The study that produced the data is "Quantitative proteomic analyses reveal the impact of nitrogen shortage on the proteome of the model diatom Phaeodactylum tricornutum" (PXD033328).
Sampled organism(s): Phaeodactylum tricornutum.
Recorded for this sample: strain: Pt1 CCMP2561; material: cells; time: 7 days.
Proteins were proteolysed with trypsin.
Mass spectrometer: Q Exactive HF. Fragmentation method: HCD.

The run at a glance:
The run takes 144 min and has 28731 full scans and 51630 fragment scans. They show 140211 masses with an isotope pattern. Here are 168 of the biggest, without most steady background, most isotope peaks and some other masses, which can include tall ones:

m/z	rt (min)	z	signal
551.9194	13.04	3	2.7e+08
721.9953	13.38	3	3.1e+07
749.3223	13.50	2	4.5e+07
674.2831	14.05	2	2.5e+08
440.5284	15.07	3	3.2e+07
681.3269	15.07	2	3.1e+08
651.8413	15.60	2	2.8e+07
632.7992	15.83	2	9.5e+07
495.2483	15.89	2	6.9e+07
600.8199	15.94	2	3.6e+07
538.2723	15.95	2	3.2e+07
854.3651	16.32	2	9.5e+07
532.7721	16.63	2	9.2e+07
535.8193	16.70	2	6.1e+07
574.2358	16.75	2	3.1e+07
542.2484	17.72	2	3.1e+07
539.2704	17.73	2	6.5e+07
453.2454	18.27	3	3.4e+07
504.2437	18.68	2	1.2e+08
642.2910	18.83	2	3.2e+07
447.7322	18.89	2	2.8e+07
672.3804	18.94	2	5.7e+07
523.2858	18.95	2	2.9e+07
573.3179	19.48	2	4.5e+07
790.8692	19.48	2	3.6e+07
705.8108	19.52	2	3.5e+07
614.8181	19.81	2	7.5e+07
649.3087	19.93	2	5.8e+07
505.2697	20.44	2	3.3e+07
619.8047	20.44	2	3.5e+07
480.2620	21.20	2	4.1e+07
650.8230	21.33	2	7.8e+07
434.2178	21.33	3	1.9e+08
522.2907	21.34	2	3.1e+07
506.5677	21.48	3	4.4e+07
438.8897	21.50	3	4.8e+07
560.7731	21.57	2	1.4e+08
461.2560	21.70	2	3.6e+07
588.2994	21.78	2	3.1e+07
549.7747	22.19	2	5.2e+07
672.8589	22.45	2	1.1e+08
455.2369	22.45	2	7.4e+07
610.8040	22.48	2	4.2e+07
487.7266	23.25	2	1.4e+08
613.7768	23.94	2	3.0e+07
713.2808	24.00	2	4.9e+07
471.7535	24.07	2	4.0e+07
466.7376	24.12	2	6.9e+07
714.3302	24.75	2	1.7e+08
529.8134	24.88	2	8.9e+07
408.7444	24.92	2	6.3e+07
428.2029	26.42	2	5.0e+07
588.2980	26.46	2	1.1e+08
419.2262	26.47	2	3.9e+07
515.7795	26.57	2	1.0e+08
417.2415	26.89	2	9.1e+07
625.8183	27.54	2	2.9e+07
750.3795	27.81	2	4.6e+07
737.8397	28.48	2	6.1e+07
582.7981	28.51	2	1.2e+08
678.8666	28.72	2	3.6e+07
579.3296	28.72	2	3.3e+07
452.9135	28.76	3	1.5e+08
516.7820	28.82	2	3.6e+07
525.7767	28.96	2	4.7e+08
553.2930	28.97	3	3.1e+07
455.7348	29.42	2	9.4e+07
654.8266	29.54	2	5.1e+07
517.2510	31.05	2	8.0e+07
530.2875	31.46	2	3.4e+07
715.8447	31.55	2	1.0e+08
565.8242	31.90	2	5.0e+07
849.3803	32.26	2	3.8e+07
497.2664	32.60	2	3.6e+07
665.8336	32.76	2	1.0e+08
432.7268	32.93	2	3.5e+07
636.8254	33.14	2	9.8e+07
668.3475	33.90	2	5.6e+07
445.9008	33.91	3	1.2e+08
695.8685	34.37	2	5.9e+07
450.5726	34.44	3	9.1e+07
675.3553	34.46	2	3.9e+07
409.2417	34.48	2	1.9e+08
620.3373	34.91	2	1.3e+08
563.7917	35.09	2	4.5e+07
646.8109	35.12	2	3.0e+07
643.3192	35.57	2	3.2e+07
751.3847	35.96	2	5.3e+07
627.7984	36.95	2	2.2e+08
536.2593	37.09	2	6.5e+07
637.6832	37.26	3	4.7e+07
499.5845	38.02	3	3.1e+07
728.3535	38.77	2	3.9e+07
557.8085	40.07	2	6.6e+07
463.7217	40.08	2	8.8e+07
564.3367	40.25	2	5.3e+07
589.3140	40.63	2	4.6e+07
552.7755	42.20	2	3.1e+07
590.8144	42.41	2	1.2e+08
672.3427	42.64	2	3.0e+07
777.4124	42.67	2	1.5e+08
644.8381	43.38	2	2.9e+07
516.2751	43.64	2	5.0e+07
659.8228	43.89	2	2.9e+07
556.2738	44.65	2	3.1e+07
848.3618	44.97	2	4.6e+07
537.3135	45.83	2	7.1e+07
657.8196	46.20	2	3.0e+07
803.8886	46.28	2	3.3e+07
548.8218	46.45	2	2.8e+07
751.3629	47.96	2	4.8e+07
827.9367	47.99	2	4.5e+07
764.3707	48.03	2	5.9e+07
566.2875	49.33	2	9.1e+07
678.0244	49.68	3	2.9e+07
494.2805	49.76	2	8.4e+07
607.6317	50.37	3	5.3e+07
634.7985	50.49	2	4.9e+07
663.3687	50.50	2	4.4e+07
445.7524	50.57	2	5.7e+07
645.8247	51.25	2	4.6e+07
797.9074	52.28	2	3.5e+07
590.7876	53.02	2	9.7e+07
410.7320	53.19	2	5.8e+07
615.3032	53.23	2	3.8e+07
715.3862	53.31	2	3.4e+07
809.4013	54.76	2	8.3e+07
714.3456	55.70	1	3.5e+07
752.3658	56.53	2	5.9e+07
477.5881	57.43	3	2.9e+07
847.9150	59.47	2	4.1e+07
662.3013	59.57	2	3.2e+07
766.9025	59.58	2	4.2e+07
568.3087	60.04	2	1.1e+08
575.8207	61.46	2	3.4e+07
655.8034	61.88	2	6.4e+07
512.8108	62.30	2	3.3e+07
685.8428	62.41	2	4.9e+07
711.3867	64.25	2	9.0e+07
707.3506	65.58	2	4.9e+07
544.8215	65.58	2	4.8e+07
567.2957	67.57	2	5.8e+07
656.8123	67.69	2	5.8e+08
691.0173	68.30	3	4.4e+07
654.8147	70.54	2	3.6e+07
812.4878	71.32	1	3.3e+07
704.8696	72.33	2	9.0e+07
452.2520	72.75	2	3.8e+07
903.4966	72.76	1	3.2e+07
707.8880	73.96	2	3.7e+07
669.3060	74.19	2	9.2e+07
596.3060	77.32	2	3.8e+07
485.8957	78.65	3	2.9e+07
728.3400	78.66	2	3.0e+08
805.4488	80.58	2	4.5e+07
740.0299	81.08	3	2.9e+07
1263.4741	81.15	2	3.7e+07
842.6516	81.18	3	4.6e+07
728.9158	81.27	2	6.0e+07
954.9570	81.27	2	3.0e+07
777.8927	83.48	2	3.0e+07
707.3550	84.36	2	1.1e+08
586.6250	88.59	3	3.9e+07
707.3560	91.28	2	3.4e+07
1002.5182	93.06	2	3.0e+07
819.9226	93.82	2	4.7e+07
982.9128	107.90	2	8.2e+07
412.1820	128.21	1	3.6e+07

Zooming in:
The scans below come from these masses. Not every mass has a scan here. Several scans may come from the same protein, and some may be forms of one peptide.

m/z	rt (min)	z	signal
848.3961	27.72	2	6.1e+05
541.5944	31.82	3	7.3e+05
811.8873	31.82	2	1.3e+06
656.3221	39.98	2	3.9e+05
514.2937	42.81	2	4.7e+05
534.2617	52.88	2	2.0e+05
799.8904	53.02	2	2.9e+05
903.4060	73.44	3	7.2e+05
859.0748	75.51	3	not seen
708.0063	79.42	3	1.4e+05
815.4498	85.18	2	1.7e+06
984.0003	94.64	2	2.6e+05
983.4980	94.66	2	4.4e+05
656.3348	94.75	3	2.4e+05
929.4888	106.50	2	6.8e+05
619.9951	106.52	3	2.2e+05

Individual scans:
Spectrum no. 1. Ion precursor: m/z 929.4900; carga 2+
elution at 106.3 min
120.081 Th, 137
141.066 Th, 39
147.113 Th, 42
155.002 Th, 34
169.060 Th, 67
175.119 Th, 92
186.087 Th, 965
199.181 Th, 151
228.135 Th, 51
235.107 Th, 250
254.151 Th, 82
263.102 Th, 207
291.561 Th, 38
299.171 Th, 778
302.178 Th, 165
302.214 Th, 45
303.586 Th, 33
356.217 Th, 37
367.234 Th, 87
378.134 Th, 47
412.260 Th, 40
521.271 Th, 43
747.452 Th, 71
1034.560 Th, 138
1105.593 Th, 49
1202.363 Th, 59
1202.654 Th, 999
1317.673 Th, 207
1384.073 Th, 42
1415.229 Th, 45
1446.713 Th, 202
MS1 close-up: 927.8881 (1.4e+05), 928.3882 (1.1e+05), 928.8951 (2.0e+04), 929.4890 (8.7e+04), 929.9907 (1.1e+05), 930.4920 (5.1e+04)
Labelled peaks:
ion	m/z
y1 +R	175.119
y6	747.452
y9 +SAE	1034.560
y10 +A	1105.593
y11 +P	1202.654
y12 +D	1317.673
y13 +E	1446.713
b2 +AN	186.087
b3 +L	299.171
b4 +I	412.260
b2-NH3	169.060
int(NL)	228.135
int(LIE)	356.217
imm. F	120.081
Proposed peptide: ANLIEDPASAELLQAFR, probability 99%

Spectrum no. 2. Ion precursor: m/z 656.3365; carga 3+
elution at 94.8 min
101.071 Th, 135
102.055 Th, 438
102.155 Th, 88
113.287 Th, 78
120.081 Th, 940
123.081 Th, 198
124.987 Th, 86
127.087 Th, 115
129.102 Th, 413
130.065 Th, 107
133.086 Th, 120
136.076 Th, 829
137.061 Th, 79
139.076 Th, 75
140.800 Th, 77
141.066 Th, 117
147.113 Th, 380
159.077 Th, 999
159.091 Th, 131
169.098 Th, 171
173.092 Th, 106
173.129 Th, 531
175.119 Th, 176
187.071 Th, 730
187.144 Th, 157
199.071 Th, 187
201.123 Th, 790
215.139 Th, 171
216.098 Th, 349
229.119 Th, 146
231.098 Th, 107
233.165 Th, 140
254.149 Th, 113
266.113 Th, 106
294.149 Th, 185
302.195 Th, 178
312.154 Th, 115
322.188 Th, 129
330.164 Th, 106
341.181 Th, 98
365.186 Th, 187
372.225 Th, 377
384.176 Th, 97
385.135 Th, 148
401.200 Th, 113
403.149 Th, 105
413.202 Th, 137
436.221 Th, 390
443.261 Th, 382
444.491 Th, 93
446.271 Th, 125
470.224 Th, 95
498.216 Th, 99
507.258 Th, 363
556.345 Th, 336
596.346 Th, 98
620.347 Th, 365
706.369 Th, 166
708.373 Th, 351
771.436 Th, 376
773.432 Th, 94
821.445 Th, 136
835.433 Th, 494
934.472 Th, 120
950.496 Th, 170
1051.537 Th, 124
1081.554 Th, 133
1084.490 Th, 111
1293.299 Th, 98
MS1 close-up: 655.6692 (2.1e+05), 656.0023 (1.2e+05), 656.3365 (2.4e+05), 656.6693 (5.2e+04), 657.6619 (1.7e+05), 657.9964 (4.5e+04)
Labelled peaks:
ion	m/z
y1 +K	147.113
y2 +M[+15.9949]	294.149
y3 +A	365.186
y4 +A	436.221
y5 +A	507.258
y6 +L	620.347
y8 +SQ	835.433
b2 +DA	187.071
b4 +ES	403.149
y1-H2O	129.102
y4-CH4SO	372.225
y5-CH4SO	443.261
y6-CH4SO	556.345
y8-CH4SO	771.436
b4-H2O	385.135
b5-H2O	498.216
a2	159.077
int(ESL-H2O)	312.154
int(ESL)	330.164
imm. Q	101.071
imm. E	102.055
Proposed peptide: DAESLASIETISQLAAAM[+15.9949]K as its M+2 isotope, probability 99%

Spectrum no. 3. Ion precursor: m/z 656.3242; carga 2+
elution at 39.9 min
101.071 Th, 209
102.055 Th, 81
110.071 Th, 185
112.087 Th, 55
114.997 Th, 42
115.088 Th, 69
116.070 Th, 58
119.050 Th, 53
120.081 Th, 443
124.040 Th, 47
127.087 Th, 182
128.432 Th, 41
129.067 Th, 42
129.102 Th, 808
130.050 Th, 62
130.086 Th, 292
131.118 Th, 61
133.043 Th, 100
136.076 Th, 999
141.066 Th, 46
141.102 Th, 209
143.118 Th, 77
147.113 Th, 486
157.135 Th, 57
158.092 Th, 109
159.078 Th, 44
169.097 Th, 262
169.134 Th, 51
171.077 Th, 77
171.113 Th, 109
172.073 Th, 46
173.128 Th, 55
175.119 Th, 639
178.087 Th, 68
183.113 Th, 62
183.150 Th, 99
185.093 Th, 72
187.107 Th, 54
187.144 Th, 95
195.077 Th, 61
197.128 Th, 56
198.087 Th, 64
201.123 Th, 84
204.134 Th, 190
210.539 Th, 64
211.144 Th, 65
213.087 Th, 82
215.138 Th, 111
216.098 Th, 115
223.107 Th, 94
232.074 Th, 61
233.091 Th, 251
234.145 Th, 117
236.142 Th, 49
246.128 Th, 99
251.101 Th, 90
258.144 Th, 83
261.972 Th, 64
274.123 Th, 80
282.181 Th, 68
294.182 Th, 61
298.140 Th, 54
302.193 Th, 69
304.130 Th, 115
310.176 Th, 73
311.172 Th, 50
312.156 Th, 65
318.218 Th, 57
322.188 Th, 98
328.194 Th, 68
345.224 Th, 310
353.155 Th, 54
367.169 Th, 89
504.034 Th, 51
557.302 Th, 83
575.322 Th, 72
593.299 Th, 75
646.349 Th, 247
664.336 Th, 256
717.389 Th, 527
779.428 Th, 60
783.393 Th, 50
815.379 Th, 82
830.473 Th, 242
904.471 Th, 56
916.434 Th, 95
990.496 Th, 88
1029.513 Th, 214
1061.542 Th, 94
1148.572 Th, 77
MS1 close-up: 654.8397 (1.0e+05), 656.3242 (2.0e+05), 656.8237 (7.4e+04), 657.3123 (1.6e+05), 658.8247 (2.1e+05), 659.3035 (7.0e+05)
Labelled peaks:
ion	m/z
y1 +R	175.119
y3 +GL	345.224
y5 +TE	575.322
y6 +A	646.349
y7 +A	717.389
y8 +L	830.473
y9 +C[+57.0215]	990.496
y10 +A	1061.542
y11 +S	1148.572
b2 +YS	251.101
y1-NH3	158.092
y3-NH3	328.194
y5-H2O	557.302
b2-H2O	233.091
b3-H2O	304.130
a2	223.107
imm. E	102.055
imm. R-NH3	112.087
imm. C(cam)	133.043
imm. Y	136.076
Proposed peptide: YSAC[+57.0215]LAATEGLR, probability 99%

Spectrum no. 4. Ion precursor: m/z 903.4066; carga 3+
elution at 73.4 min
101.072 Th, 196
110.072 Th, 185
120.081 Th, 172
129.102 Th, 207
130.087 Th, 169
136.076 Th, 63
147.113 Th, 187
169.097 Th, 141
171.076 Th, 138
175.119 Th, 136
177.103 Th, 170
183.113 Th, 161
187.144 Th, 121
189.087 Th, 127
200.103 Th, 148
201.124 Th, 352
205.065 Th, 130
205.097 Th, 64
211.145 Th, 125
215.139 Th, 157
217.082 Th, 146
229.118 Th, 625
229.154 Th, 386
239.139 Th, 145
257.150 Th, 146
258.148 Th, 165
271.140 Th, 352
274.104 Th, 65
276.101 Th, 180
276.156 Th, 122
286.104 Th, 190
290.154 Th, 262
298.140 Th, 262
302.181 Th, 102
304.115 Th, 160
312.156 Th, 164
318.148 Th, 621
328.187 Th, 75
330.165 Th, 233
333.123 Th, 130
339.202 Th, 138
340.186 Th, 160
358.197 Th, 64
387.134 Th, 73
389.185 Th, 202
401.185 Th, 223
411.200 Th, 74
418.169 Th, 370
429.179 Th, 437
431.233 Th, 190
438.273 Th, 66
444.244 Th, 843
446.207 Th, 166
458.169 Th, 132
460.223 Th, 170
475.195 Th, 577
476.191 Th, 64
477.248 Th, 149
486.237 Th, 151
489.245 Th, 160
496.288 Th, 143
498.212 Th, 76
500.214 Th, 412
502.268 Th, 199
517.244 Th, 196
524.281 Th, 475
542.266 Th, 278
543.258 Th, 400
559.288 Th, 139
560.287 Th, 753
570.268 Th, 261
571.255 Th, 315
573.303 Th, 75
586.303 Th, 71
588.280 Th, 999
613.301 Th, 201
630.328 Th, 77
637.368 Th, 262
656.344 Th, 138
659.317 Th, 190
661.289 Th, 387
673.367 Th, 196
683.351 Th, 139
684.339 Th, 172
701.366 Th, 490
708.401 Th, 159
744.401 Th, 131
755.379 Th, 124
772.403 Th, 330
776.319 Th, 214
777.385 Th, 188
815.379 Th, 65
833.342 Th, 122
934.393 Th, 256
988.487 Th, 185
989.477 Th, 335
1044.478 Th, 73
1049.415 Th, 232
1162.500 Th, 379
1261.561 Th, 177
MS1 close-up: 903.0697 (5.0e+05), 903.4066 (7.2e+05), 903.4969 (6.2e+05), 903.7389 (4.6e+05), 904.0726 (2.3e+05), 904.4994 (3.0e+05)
Labelled peaks:
ion	m/z
y1 +K	147.113
y2 +E	276.156
y4 +PA	444.244
y6 +GC[+57.0215]	661.289
y7 +N[+0.9840]	776.319
y8 +G	833.342
y9 +T	934.393
y10 +D	1049.415
y11 +L	1162.500
y12 +V	1261.561
b2 +ID	229.118
b3 +T	330.165
y1-H2O	129.102
y1-NH3	130.087
y2-H2O	258.148
y19-NH3 2+	1044.478
b3-H2O	312.156
a2	201.124
int(SDA)	274.104
int(DTS-H2O)	286.104
int(PAE)	298.140
int(DTS)	304.115
int(VLD)	328.187
int(C[+57.0215]PAE)	458.169
int(TC[+57.0215]HV)	498.212
imm. Q	101.072
imm. H	110.072
imm. F	120.081
Proposed peptide: IDTSDAQGFLTC[+57.0215]HVLDTGN[+0.9840]GC[+57.0215]PAEK as its M+1 isotope, probability 80%

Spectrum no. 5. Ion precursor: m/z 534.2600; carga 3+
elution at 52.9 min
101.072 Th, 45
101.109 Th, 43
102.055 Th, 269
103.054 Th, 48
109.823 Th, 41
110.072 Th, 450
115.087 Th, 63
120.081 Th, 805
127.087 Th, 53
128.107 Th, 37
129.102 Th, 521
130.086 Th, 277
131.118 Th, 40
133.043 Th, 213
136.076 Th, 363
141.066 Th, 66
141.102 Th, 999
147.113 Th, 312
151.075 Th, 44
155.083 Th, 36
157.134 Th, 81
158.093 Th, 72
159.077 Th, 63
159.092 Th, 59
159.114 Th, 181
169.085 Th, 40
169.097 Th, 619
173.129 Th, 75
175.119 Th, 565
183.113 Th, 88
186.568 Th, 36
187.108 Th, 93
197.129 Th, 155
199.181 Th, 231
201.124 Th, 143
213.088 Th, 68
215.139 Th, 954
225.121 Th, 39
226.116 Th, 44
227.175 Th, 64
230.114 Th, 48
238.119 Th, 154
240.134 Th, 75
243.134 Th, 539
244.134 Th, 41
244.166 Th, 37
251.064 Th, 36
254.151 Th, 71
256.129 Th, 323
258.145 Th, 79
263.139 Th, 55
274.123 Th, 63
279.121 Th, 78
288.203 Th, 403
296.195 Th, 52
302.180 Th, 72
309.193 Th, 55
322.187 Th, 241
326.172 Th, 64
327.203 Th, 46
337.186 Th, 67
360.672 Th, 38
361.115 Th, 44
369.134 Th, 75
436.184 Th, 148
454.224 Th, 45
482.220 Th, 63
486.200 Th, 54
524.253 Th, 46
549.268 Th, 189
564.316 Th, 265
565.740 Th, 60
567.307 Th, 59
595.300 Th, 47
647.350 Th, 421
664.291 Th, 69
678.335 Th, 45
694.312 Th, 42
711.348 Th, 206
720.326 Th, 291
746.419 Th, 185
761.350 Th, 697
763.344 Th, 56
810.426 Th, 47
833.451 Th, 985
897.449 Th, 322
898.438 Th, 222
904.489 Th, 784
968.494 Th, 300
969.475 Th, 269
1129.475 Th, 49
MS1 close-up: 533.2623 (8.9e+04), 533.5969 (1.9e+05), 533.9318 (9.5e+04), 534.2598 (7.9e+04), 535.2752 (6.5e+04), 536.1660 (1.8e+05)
Labelled peaks:
ion	m/z
y1 +K	147.113
y3 +C[+57.0215]E	436.184
y4 +L	549.268
y5 +D	664.291
y6 +P	761.350
y9 +C[+57.0215]AH	1129.475
b2 +LE	243.134
y1-H2O	129.102
y1-NH3	130.086
y2-H2O	258.145
b2-H2O	225.121
a2	215.139
int(PDL)	326.172
int(C[+57.0215]AH)	369.134
int(LC[+57.0215]AH)	482.220
int(PDLC[+57.0215])	486.200
imm. E	102.055
imm. H	110.072
imm. C(cam)	133.043
Proposed peptide: LELLC[+57.0215]AHPDLC[+57.0215]EK as its M+3 isotope, probability 90%

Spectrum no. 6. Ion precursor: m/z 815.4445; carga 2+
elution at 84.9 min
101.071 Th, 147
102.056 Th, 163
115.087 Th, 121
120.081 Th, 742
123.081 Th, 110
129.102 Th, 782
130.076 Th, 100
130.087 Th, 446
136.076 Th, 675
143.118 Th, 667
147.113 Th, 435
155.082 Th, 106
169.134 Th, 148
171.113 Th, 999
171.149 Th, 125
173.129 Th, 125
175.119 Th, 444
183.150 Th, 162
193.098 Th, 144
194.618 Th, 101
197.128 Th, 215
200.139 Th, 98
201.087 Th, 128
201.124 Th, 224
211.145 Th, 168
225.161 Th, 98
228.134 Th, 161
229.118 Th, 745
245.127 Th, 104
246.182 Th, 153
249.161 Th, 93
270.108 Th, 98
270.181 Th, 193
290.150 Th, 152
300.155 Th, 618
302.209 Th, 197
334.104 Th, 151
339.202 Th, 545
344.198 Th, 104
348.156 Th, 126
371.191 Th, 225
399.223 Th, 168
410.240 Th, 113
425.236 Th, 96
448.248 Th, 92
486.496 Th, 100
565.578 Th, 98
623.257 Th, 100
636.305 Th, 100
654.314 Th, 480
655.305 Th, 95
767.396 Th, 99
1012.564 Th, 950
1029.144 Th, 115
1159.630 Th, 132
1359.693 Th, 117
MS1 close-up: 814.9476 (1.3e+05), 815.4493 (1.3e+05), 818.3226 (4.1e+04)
Labelled peaks:
ion	m/z
y1 +K	147.113
y2 +V	246.182
y9	1012.564
y10 +F	1159.630
y12 +EA	1359.693
b2 +AV	171.113
b3 +V	270.181
b4 +E	399.223
y1-H2O	129.102
y1-NH3	130.087
a2	143.118
int(VEA)	300.155
int(PLQ)	339.202
int(EAF)	348.156
int(PLQA)	410.240
imm. Q	101.071
imm. E	102.056
imm. F	120.081
Proposed peptide: AVVEAFPLQAEDIVK as its M+1 isotope, probability 99%

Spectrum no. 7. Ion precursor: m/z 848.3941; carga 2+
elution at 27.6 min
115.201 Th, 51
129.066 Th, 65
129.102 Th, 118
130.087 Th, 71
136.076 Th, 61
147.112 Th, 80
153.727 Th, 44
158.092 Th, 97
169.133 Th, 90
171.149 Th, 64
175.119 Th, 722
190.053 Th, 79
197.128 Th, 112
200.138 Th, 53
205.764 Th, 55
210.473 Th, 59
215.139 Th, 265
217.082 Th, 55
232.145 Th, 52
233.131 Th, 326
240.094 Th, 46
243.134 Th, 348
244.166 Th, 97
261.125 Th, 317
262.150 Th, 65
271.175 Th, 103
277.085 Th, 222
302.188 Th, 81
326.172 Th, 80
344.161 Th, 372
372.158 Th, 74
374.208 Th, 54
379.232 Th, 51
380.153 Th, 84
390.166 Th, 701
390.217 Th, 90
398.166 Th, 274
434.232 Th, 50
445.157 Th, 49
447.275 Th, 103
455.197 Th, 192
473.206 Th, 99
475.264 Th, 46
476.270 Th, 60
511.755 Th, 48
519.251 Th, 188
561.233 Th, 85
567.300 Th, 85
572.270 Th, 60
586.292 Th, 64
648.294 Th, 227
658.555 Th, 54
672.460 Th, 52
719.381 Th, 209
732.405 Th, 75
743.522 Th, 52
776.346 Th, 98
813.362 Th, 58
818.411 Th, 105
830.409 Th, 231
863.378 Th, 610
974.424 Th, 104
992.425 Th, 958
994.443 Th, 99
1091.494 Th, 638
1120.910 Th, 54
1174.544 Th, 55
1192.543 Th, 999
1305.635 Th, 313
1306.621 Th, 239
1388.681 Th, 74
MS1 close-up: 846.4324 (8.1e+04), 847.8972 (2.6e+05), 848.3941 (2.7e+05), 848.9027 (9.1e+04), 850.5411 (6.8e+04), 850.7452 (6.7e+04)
Labelled peaks:
ion	m/z
y1 +R	175.119
y2 +S	262.150
y4 +EQ	519.251
y5 +E	648.294
y6 +Q	776.346
y7 +S	863.378
y8 +E	992.425
y9 +V	1091.494
y10 +T	1192.543
y11 +L	1305.635
b2 +LE	243.134
b3 +M[+15.9949]	390.166
y1-NH3	158.092
y8-H2O	974.424
b3-CH4SO	326.172
b3-H2O	372.158
b5-H2O	586.292
a2	215.139
int(ES)	217.082
int(M[+15.9949]L-CO)	233.131
int(M[+15.9949]L)	261.125
int(EM[+15.9949])	277.085
Proposed peptide: LEM[+15.9949]LTVESQEEQSR as its M+1 isotope, probability 90%

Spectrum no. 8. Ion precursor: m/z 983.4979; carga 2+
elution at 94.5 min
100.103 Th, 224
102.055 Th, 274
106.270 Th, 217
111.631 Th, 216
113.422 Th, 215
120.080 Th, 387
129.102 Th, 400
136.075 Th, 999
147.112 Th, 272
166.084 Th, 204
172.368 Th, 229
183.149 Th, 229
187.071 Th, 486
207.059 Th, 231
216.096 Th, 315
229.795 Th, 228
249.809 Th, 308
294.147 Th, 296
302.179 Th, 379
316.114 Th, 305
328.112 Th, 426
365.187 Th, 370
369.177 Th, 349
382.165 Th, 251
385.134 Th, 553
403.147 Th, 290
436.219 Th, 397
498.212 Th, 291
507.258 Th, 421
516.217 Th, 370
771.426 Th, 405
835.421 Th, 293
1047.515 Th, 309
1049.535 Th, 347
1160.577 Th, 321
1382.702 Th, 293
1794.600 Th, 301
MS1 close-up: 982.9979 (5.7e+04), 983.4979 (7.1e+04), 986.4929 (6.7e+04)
Labelled peaks:
ion	m/z
y1 +K	147.112
y2 +M[+15.9949]	294.147
y3 +A	365.187
y4 +A	436.219
y5 +A	507.258
y8 +SQL	835.421
b2 +DA	187.071
b3 +E	316.114
b4 +S	403.147
y1-H2O	129.102
y11-H2O	1160.577
b4-H2O	385.134
b5-H2O	498.212
imm. E	102.055
Proposed peptide: DAESLASIETISQLAAAM[+15.9949]K as its M+1 isotope, probability 99%

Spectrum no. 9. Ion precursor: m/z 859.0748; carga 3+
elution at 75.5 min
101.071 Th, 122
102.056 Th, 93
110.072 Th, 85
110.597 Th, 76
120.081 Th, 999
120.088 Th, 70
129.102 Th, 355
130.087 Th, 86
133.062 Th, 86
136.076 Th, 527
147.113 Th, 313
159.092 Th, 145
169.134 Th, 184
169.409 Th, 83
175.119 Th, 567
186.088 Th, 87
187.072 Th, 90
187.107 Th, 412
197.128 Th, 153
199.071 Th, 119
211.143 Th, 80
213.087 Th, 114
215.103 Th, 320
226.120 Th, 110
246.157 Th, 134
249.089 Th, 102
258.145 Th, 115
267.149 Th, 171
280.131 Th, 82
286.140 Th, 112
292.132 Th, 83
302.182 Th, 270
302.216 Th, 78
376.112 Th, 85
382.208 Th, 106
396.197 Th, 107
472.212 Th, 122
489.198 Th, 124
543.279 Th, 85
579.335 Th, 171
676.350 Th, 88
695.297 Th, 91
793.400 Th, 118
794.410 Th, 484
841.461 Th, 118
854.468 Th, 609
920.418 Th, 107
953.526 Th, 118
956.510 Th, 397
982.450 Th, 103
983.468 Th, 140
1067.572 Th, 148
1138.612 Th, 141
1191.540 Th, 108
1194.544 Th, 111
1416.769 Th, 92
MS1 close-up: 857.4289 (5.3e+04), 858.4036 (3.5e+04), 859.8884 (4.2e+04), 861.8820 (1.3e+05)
Labelled peaks:
ion	m/z
y1 +R	175.119
y2 +A	246.157
y5 +PVH	579.335
y8 +GFA	854.468
y9 +V	953.526
y10 +N	1067.572
y11 +A	1138.612
b2 +DV	215.103
b3 +A	286.140
b23-NH3 2+	1191.540
a2	187.107
a3	258.145
int(PVAN)	382.208
imm. E	102.056
imm. H	110.072
imm. F	120.081
Proposed peptide: DVAPDM[+15.9949]ASC[+57.0215]EFPVANVGFAPVHAR as its M+2 isotope, probability 90%

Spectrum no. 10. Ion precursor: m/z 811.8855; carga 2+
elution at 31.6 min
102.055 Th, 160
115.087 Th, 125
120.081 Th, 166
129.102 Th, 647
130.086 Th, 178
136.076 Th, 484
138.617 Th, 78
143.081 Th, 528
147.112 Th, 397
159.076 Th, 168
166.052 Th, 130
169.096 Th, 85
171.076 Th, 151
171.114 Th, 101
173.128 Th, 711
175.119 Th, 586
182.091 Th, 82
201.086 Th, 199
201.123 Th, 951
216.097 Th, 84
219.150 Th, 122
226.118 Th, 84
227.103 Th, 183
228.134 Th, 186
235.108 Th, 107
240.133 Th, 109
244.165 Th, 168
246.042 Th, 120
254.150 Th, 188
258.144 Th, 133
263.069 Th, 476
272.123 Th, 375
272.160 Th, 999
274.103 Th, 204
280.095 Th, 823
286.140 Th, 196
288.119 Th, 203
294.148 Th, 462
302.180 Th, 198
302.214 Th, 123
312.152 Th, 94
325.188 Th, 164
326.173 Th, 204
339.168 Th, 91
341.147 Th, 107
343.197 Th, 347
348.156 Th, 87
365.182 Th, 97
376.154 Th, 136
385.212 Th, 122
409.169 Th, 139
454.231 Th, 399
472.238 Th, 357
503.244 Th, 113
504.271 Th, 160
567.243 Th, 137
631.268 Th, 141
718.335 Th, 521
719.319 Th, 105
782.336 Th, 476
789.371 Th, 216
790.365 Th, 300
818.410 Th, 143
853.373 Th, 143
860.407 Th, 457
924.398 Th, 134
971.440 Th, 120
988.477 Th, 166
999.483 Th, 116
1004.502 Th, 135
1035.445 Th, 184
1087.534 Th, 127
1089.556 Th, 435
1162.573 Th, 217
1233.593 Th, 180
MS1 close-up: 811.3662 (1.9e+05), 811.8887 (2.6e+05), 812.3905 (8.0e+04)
Labelled peaks:
ion	m/z
y1 +K	147.112
y2 +M[+15.9949]	294.148
y5 +GTD	567.243
y8 +GGT	782.336
y9 +A	853.373
y10 +A	924.398
b2 +SL	201.123
b3 +A	272.160
b4 +A	343.197
b5 +E	472.238
y1-H2O	129.102
y1-NH3	130.086
y5-CH4SO	503.244
y8-CH4SO	718.335
y9-CH4SO	789.371
y10-CH4SO	860.407
y11-NH3	1035.445
y12-CH4SO	1087.534
b3-H2O	254.150
b4-H2O	325.188
b5-H2O	454.231
a2	173.128
a3	244.165
int(GGT)	216.097
int(AAE)	272.123
int(GTD)	274.103
imm. E	102.055
Proposed peptide: SLAAEVQAAGGTGTDM[+15.9949]K, probability 99%

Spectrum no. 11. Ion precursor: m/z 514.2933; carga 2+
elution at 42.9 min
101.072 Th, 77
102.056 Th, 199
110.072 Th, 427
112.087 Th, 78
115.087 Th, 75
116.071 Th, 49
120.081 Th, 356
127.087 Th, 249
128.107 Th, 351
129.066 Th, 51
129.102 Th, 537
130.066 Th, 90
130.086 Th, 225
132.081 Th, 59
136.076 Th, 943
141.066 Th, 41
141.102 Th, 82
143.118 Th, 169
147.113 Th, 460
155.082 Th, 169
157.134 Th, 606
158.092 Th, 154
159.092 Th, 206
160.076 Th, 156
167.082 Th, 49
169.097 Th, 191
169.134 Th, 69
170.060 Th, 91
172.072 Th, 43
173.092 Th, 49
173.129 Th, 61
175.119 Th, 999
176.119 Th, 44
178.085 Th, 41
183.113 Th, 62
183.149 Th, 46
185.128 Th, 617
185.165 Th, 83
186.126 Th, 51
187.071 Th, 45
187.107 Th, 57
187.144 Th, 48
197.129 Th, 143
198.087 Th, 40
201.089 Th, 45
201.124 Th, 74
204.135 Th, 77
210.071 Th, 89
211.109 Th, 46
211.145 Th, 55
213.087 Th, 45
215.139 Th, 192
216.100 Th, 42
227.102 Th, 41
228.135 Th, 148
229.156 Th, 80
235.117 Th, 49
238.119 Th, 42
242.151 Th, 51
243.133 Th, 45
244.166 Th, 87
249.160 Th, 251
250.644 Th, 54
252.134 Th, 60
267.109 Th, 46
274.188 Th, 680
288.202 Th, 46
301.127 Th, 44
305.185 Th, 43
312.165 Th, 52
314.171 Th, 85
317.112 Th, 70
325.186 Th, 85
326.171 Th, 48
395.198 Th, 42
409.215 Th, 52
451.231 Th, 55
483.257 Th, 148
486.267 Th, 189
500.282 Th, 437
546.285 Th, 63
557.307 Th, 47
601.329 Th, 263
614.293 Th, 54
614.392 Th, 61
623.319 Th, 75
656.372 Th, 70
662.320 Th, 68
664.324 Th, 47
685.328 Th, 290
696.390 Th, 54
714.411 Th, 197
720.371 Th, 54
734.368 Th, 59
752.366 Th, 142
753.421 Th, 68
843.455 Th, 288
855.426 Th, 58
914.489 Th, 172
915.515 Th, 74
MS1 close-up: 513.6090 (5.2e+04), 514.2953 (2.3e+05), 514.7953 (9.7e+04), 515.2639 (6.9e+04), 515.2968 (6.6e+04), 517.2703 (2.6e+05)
Labelled peaks:
ion	m/z
y1 +R	175.119
y4 +PLD	500.282
y4 2+	250.644
y5 +T	601.329
y6 +L	714.411
y7 +E	843.455
y8 +A	914.489
b2 +LA	185.128
b3 +E	314.171
y1-NH3	158.092
y4-NH3	483.257
a2	157.134
int(PLD)	326.171
imm. E	102.056
imm. R-NH3	112.087
Proposed peptide: LAELTPLDR, probability 99%

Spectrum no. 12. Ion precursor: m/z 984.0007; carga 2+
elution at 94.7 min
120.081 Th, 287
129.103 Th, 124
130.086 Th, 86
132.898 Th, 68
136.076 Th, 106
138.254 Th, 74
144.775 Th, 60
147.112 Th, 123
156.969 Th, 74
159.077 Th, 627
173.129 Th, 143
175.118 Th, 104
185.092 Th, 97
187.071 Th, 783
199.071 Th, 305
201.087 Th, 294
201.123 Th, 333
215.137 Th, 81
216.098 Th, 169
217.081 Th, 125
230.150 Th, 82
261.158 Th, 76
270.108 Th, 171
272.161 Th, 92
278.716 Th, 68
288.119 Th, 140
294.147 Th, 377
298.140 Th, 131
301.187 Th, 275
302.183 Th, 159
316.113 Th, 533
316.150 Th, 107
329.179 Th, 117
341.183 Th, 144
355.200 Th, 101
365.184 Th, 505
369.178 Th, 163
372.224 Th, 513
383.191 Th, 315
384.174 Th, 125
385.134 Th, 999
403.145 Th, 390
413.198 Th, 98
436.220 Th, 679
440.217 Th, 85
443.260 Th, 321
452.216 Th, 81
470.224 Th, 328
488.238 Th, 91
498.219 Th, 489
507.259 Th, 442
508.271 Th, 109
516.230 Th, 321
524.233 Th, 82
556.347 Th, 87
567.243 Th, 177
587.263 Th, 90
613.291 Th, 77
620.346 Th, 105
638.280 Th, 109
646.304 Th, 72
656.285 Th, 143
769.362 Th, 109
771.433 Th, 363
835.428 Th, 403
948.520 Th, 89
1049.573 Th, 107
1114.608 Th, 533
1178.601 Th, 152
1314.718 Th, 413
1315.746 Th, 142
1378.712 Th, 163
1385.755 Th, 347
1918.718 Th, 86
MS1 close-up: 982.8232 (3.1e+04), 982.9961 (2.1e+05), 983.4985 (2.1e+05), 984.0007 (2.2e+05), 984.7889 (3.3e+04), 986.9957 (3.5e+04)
Labelled peaks:
ion	m/z
y1 +K	147.112
y2 +M[+15.9949]	294.147
y3 +A	365.184
y4 +A	436.220
y5 +A	507.259
y6 +L	620.346
y8 +SQ	835.428
y9 +I	948.520
y10 +T	1049.573
y11 +E	1178.601
y13 +SI	1378.712
b2 +DA	187.071
b3 +E	316.113
b4 +S	403.145
b5 +L	516.230
b6 +A	587.263
y1-H2O	129.103
y1-NH3	130.086
y2-CH4SO	230.150
y3-CH4SO	301.187
y4-CH4SO	372.224
y5-CH4SO	443.260
y6-CH4SO	556.347
y8-CH4SO	771.433
y11-CH4SO	1114.608
y13-CH4SO	1314.718
y14-CH4SO	1385.755
b4-H2O	385.134
b5-H2O	498.219
b7-H2O	656.285
b8-H2O	769.362
a2	159.077
a3	288.119
int(SL-CO)	173.129
int(ES-H2O)	199.071
int(AE)	201.087
int(SL)	201.123
int(TI)	215.137
int(SQ)	216.098
int(ES)	217.081
int(SLA)	272.161
int(ISQ)	329.179
Proposed peptide: DAESLASIETISQLAAAM[+15.9949]K as its M+2 isotope, probability 99%

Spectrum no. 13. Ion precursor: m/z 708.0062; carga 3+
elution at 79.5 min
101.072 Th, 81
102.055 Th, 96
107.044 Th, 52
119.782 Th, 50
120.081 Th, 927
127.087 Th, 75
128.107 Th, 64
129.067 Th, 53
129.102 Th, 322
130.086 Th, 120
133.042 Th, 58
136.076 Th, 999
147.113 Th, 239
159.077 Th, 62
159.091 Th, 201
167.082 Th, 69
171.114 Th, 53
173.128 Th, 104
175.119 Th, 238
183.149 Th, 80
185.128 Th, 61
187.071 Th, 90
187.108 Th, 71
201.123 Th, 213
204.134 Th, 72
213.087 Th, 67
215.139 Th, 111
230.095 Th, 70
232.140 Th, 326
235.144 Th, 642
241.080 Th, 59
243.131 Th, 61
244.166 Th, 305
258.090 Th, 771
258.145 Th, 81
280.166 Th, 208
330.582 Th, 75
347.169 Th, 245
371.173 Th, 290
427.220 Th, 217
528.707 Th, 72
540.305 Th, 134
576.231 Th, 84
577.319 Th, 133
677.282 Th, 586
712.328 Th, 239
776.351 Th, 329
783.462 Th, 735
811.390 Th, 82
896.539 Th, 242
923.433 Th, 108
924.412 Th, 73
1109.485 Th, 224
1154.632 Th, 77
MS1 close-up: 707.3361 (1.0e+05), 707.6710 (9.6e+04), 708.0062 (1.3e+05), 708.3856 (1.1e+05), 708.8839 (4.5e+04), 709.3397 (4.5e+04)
Labelled peaks:
ion	m/z
y1 +R	175.119
y2 +G	232.140
y3 +D	347.169
y5 +ND	576.231
y6 +T	677.282
y7 +V	776.351
y10 +GEF	1109.485
b2 +LS	201.123
b3-H2O	280.166
a2	173.128
imm. E	102.055
imm. F	120.081
Proposed peptide: LSPPEM[+15.9949]AGLVGEFVTNDDGR as its M+2 isotope, probability 90%

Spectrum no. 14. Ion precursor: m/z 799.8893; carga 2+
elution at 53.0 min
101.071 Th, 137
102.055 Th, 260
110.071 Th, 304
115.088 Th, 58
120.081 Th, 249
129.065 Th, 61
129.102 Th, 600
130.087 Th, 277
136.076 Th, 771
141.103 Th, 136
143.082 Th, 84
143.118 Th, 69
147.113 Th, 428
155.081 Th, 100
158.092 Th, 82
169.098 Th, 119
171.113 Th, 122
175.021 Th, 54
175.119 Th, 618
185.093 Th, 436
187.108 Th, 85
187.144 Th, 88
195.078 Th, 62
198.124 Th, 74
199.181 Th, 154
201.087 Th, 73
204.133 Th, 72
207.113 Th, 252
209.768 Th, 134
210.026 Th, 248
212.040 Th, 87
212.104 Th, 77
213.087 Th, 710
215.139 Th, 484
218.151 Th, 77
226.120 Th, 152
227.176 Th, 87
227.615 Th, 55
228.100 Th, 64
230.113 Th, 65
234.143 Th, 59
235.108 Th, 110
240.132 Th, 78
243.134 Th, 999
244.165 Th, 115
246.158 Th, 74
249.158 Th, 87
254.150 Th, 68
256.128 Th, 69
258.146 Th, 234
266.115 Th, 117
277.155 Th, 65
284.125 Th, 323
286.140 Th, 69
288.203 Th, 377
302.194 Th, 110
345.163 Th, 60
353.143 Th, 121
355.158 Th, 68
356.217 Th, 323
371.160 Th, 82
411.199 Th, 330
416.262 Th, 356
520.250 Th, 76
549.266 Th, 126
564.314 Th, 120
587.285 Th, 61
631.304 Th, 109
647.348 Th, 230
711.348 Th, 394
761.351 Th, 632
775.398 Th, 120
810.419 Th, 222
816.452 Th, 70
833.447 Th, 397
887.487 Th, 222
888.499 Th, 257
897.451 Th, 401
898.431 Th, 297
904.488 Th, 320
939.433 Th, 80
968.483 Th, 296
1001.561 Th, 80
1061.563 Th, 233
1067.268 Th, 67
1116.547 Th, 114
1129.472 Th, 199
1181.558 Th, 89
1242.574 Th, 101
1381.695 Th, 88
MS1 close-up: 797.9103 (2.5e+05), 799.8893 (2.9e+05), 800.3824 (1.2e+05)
Labelled peaks:
ion	m/z
y1 +K	147.113
y4 +LC[+57.0215]E	549.266
y6 +PD	761.351
y9 +C[+57.0215]AH	1129.472
b2 +LE	243.134
b3 +L	356.217
y1-H2O	129.102
y1-NH3	130.087
y2-H2O	258.146
a2	215.139
imm. E	102.055
imm. H	110.071
Proposed peptide: LELLC[+57.0215]AHPDLC[+57.0215]EK as its M+1 isotope, probability 99%

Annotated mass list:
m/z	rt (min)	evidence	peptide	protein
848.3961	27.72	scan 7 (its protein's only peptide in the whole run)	LEM[+15.9949]LTVESQEEQSR as its M+1 isotope	Parahox neighbor (B7GAW6) (rests on one peptide)
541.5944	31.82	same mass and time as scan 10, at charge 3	SLAAEVQAAGGTGTDM[+15.9949]K	DUF4168 domain-containing protein (B7FQQ3)
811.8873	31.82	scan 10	SLAAEVQAAGGTGTDM[+15.9949]K	DUF4168 domain-containing protein (B7FQQ3)
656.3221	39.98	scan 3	YSAC[+57.0215]LAATEGLR	DUF4168 domain-containing protein (B7FQQ3)
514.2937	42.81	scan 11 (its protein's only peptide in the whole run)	LAELTPLDR	Carotenoid oxygenase (A0A8J9XCK3) (rests on one peptide)
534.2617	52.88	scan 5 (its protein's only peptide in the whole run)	LELLC[+57.0215]AHPDLC[+57.0215]EK as its M+3 isotope	Parahox neighbor (B7GAW6) (rests on one peptide)
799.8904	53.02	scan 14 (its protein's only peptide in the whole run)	LELLC[+57.0215]AHPDLC[+57.0215]EK as its M+1 isotope	Parahox neighbor (B7GAW6) (rests on one peptide)
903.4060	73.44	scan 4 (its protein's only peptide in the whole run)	IDTSDAQGFLTC[+57.0215]HVLDTGN[+0.9840]GC[+57.0215]PAEK as its M+1 isotope (uncertain)	Parahox neighbor (B7GAW6), if the peptide is right (rests on one peptide)
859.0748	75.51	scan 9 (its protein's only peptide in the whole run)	DVAPDM[+15.9949]ASC[+57.0215]EFPVANVGFAPVHAR as its M+2 isotope	Carotenoid oxygenase (A0A8J9XCK3) (rests on one peptide)
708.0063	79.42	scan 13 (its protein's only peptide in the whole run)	LSPPEM[+15.9949]AGLVGEFVTNDDGR as its M+2 isotope	Parahox neighbor (B7GAW6) (rests on one peptide)
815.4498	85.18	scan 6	AVVEAFPLQAEDIVK as its M+1 isotope	DUF4168 domain-containing protein (B7FQQ3)
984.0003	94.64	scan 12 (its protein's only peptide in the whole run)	DAESLASIETISQLAAAM[+15.9949]K as its M+2 isotope	Parahox neighbor (B7GAW6) (rests on one peptide)
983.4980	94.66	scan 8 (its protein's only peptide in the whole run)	DAESLASIETISQLAAAM[+15.9949]K as its M+1 isotope	Parahox neighbor (B7GAW6) (rests on one peptide)
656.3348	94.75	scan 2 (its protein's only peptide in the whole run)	DAESLASIETISQLAAAM[+15.9949]K as its M+2 isotope	Parahox neighbor (B7GAW6) (rests on one peptide)
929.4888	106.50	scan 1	ANLIEDPASAELLQAFR	DUF4168 domain-containing protein (B7FQQ3)
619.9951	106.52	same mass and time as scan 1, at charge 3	ANLIEDPASAELLQAFR	DUF4168 domain-containing protein (B7FQQ3)

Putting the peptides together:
- Scans 1, 3, 6 and 10: 4 peptides of DUF4168 domain-containing protein (PHATRDRAFT_43124, B7FQQ3). These scans cover residues 83-94, 100-116, 179-195 and 250-264 of its 304 residues.
- Scans 2, 5, 7, 8, 12, 13 and 14: 4 peptides of Parahox neighbor (PHATRDRAFT_49522, B7GAW6). These scans cover residues 39-57, 69-81, 85-98 and 206-225 of its 299 residues. Scan 4 may belong here too.
- Scans 9 and 11: 2 peptides of Carotenoid oxygenase (PTTT1_LOCUS50407, A0A8J9XCK3). These scans cover residues 392-400 and 443-466 of its 577 residues.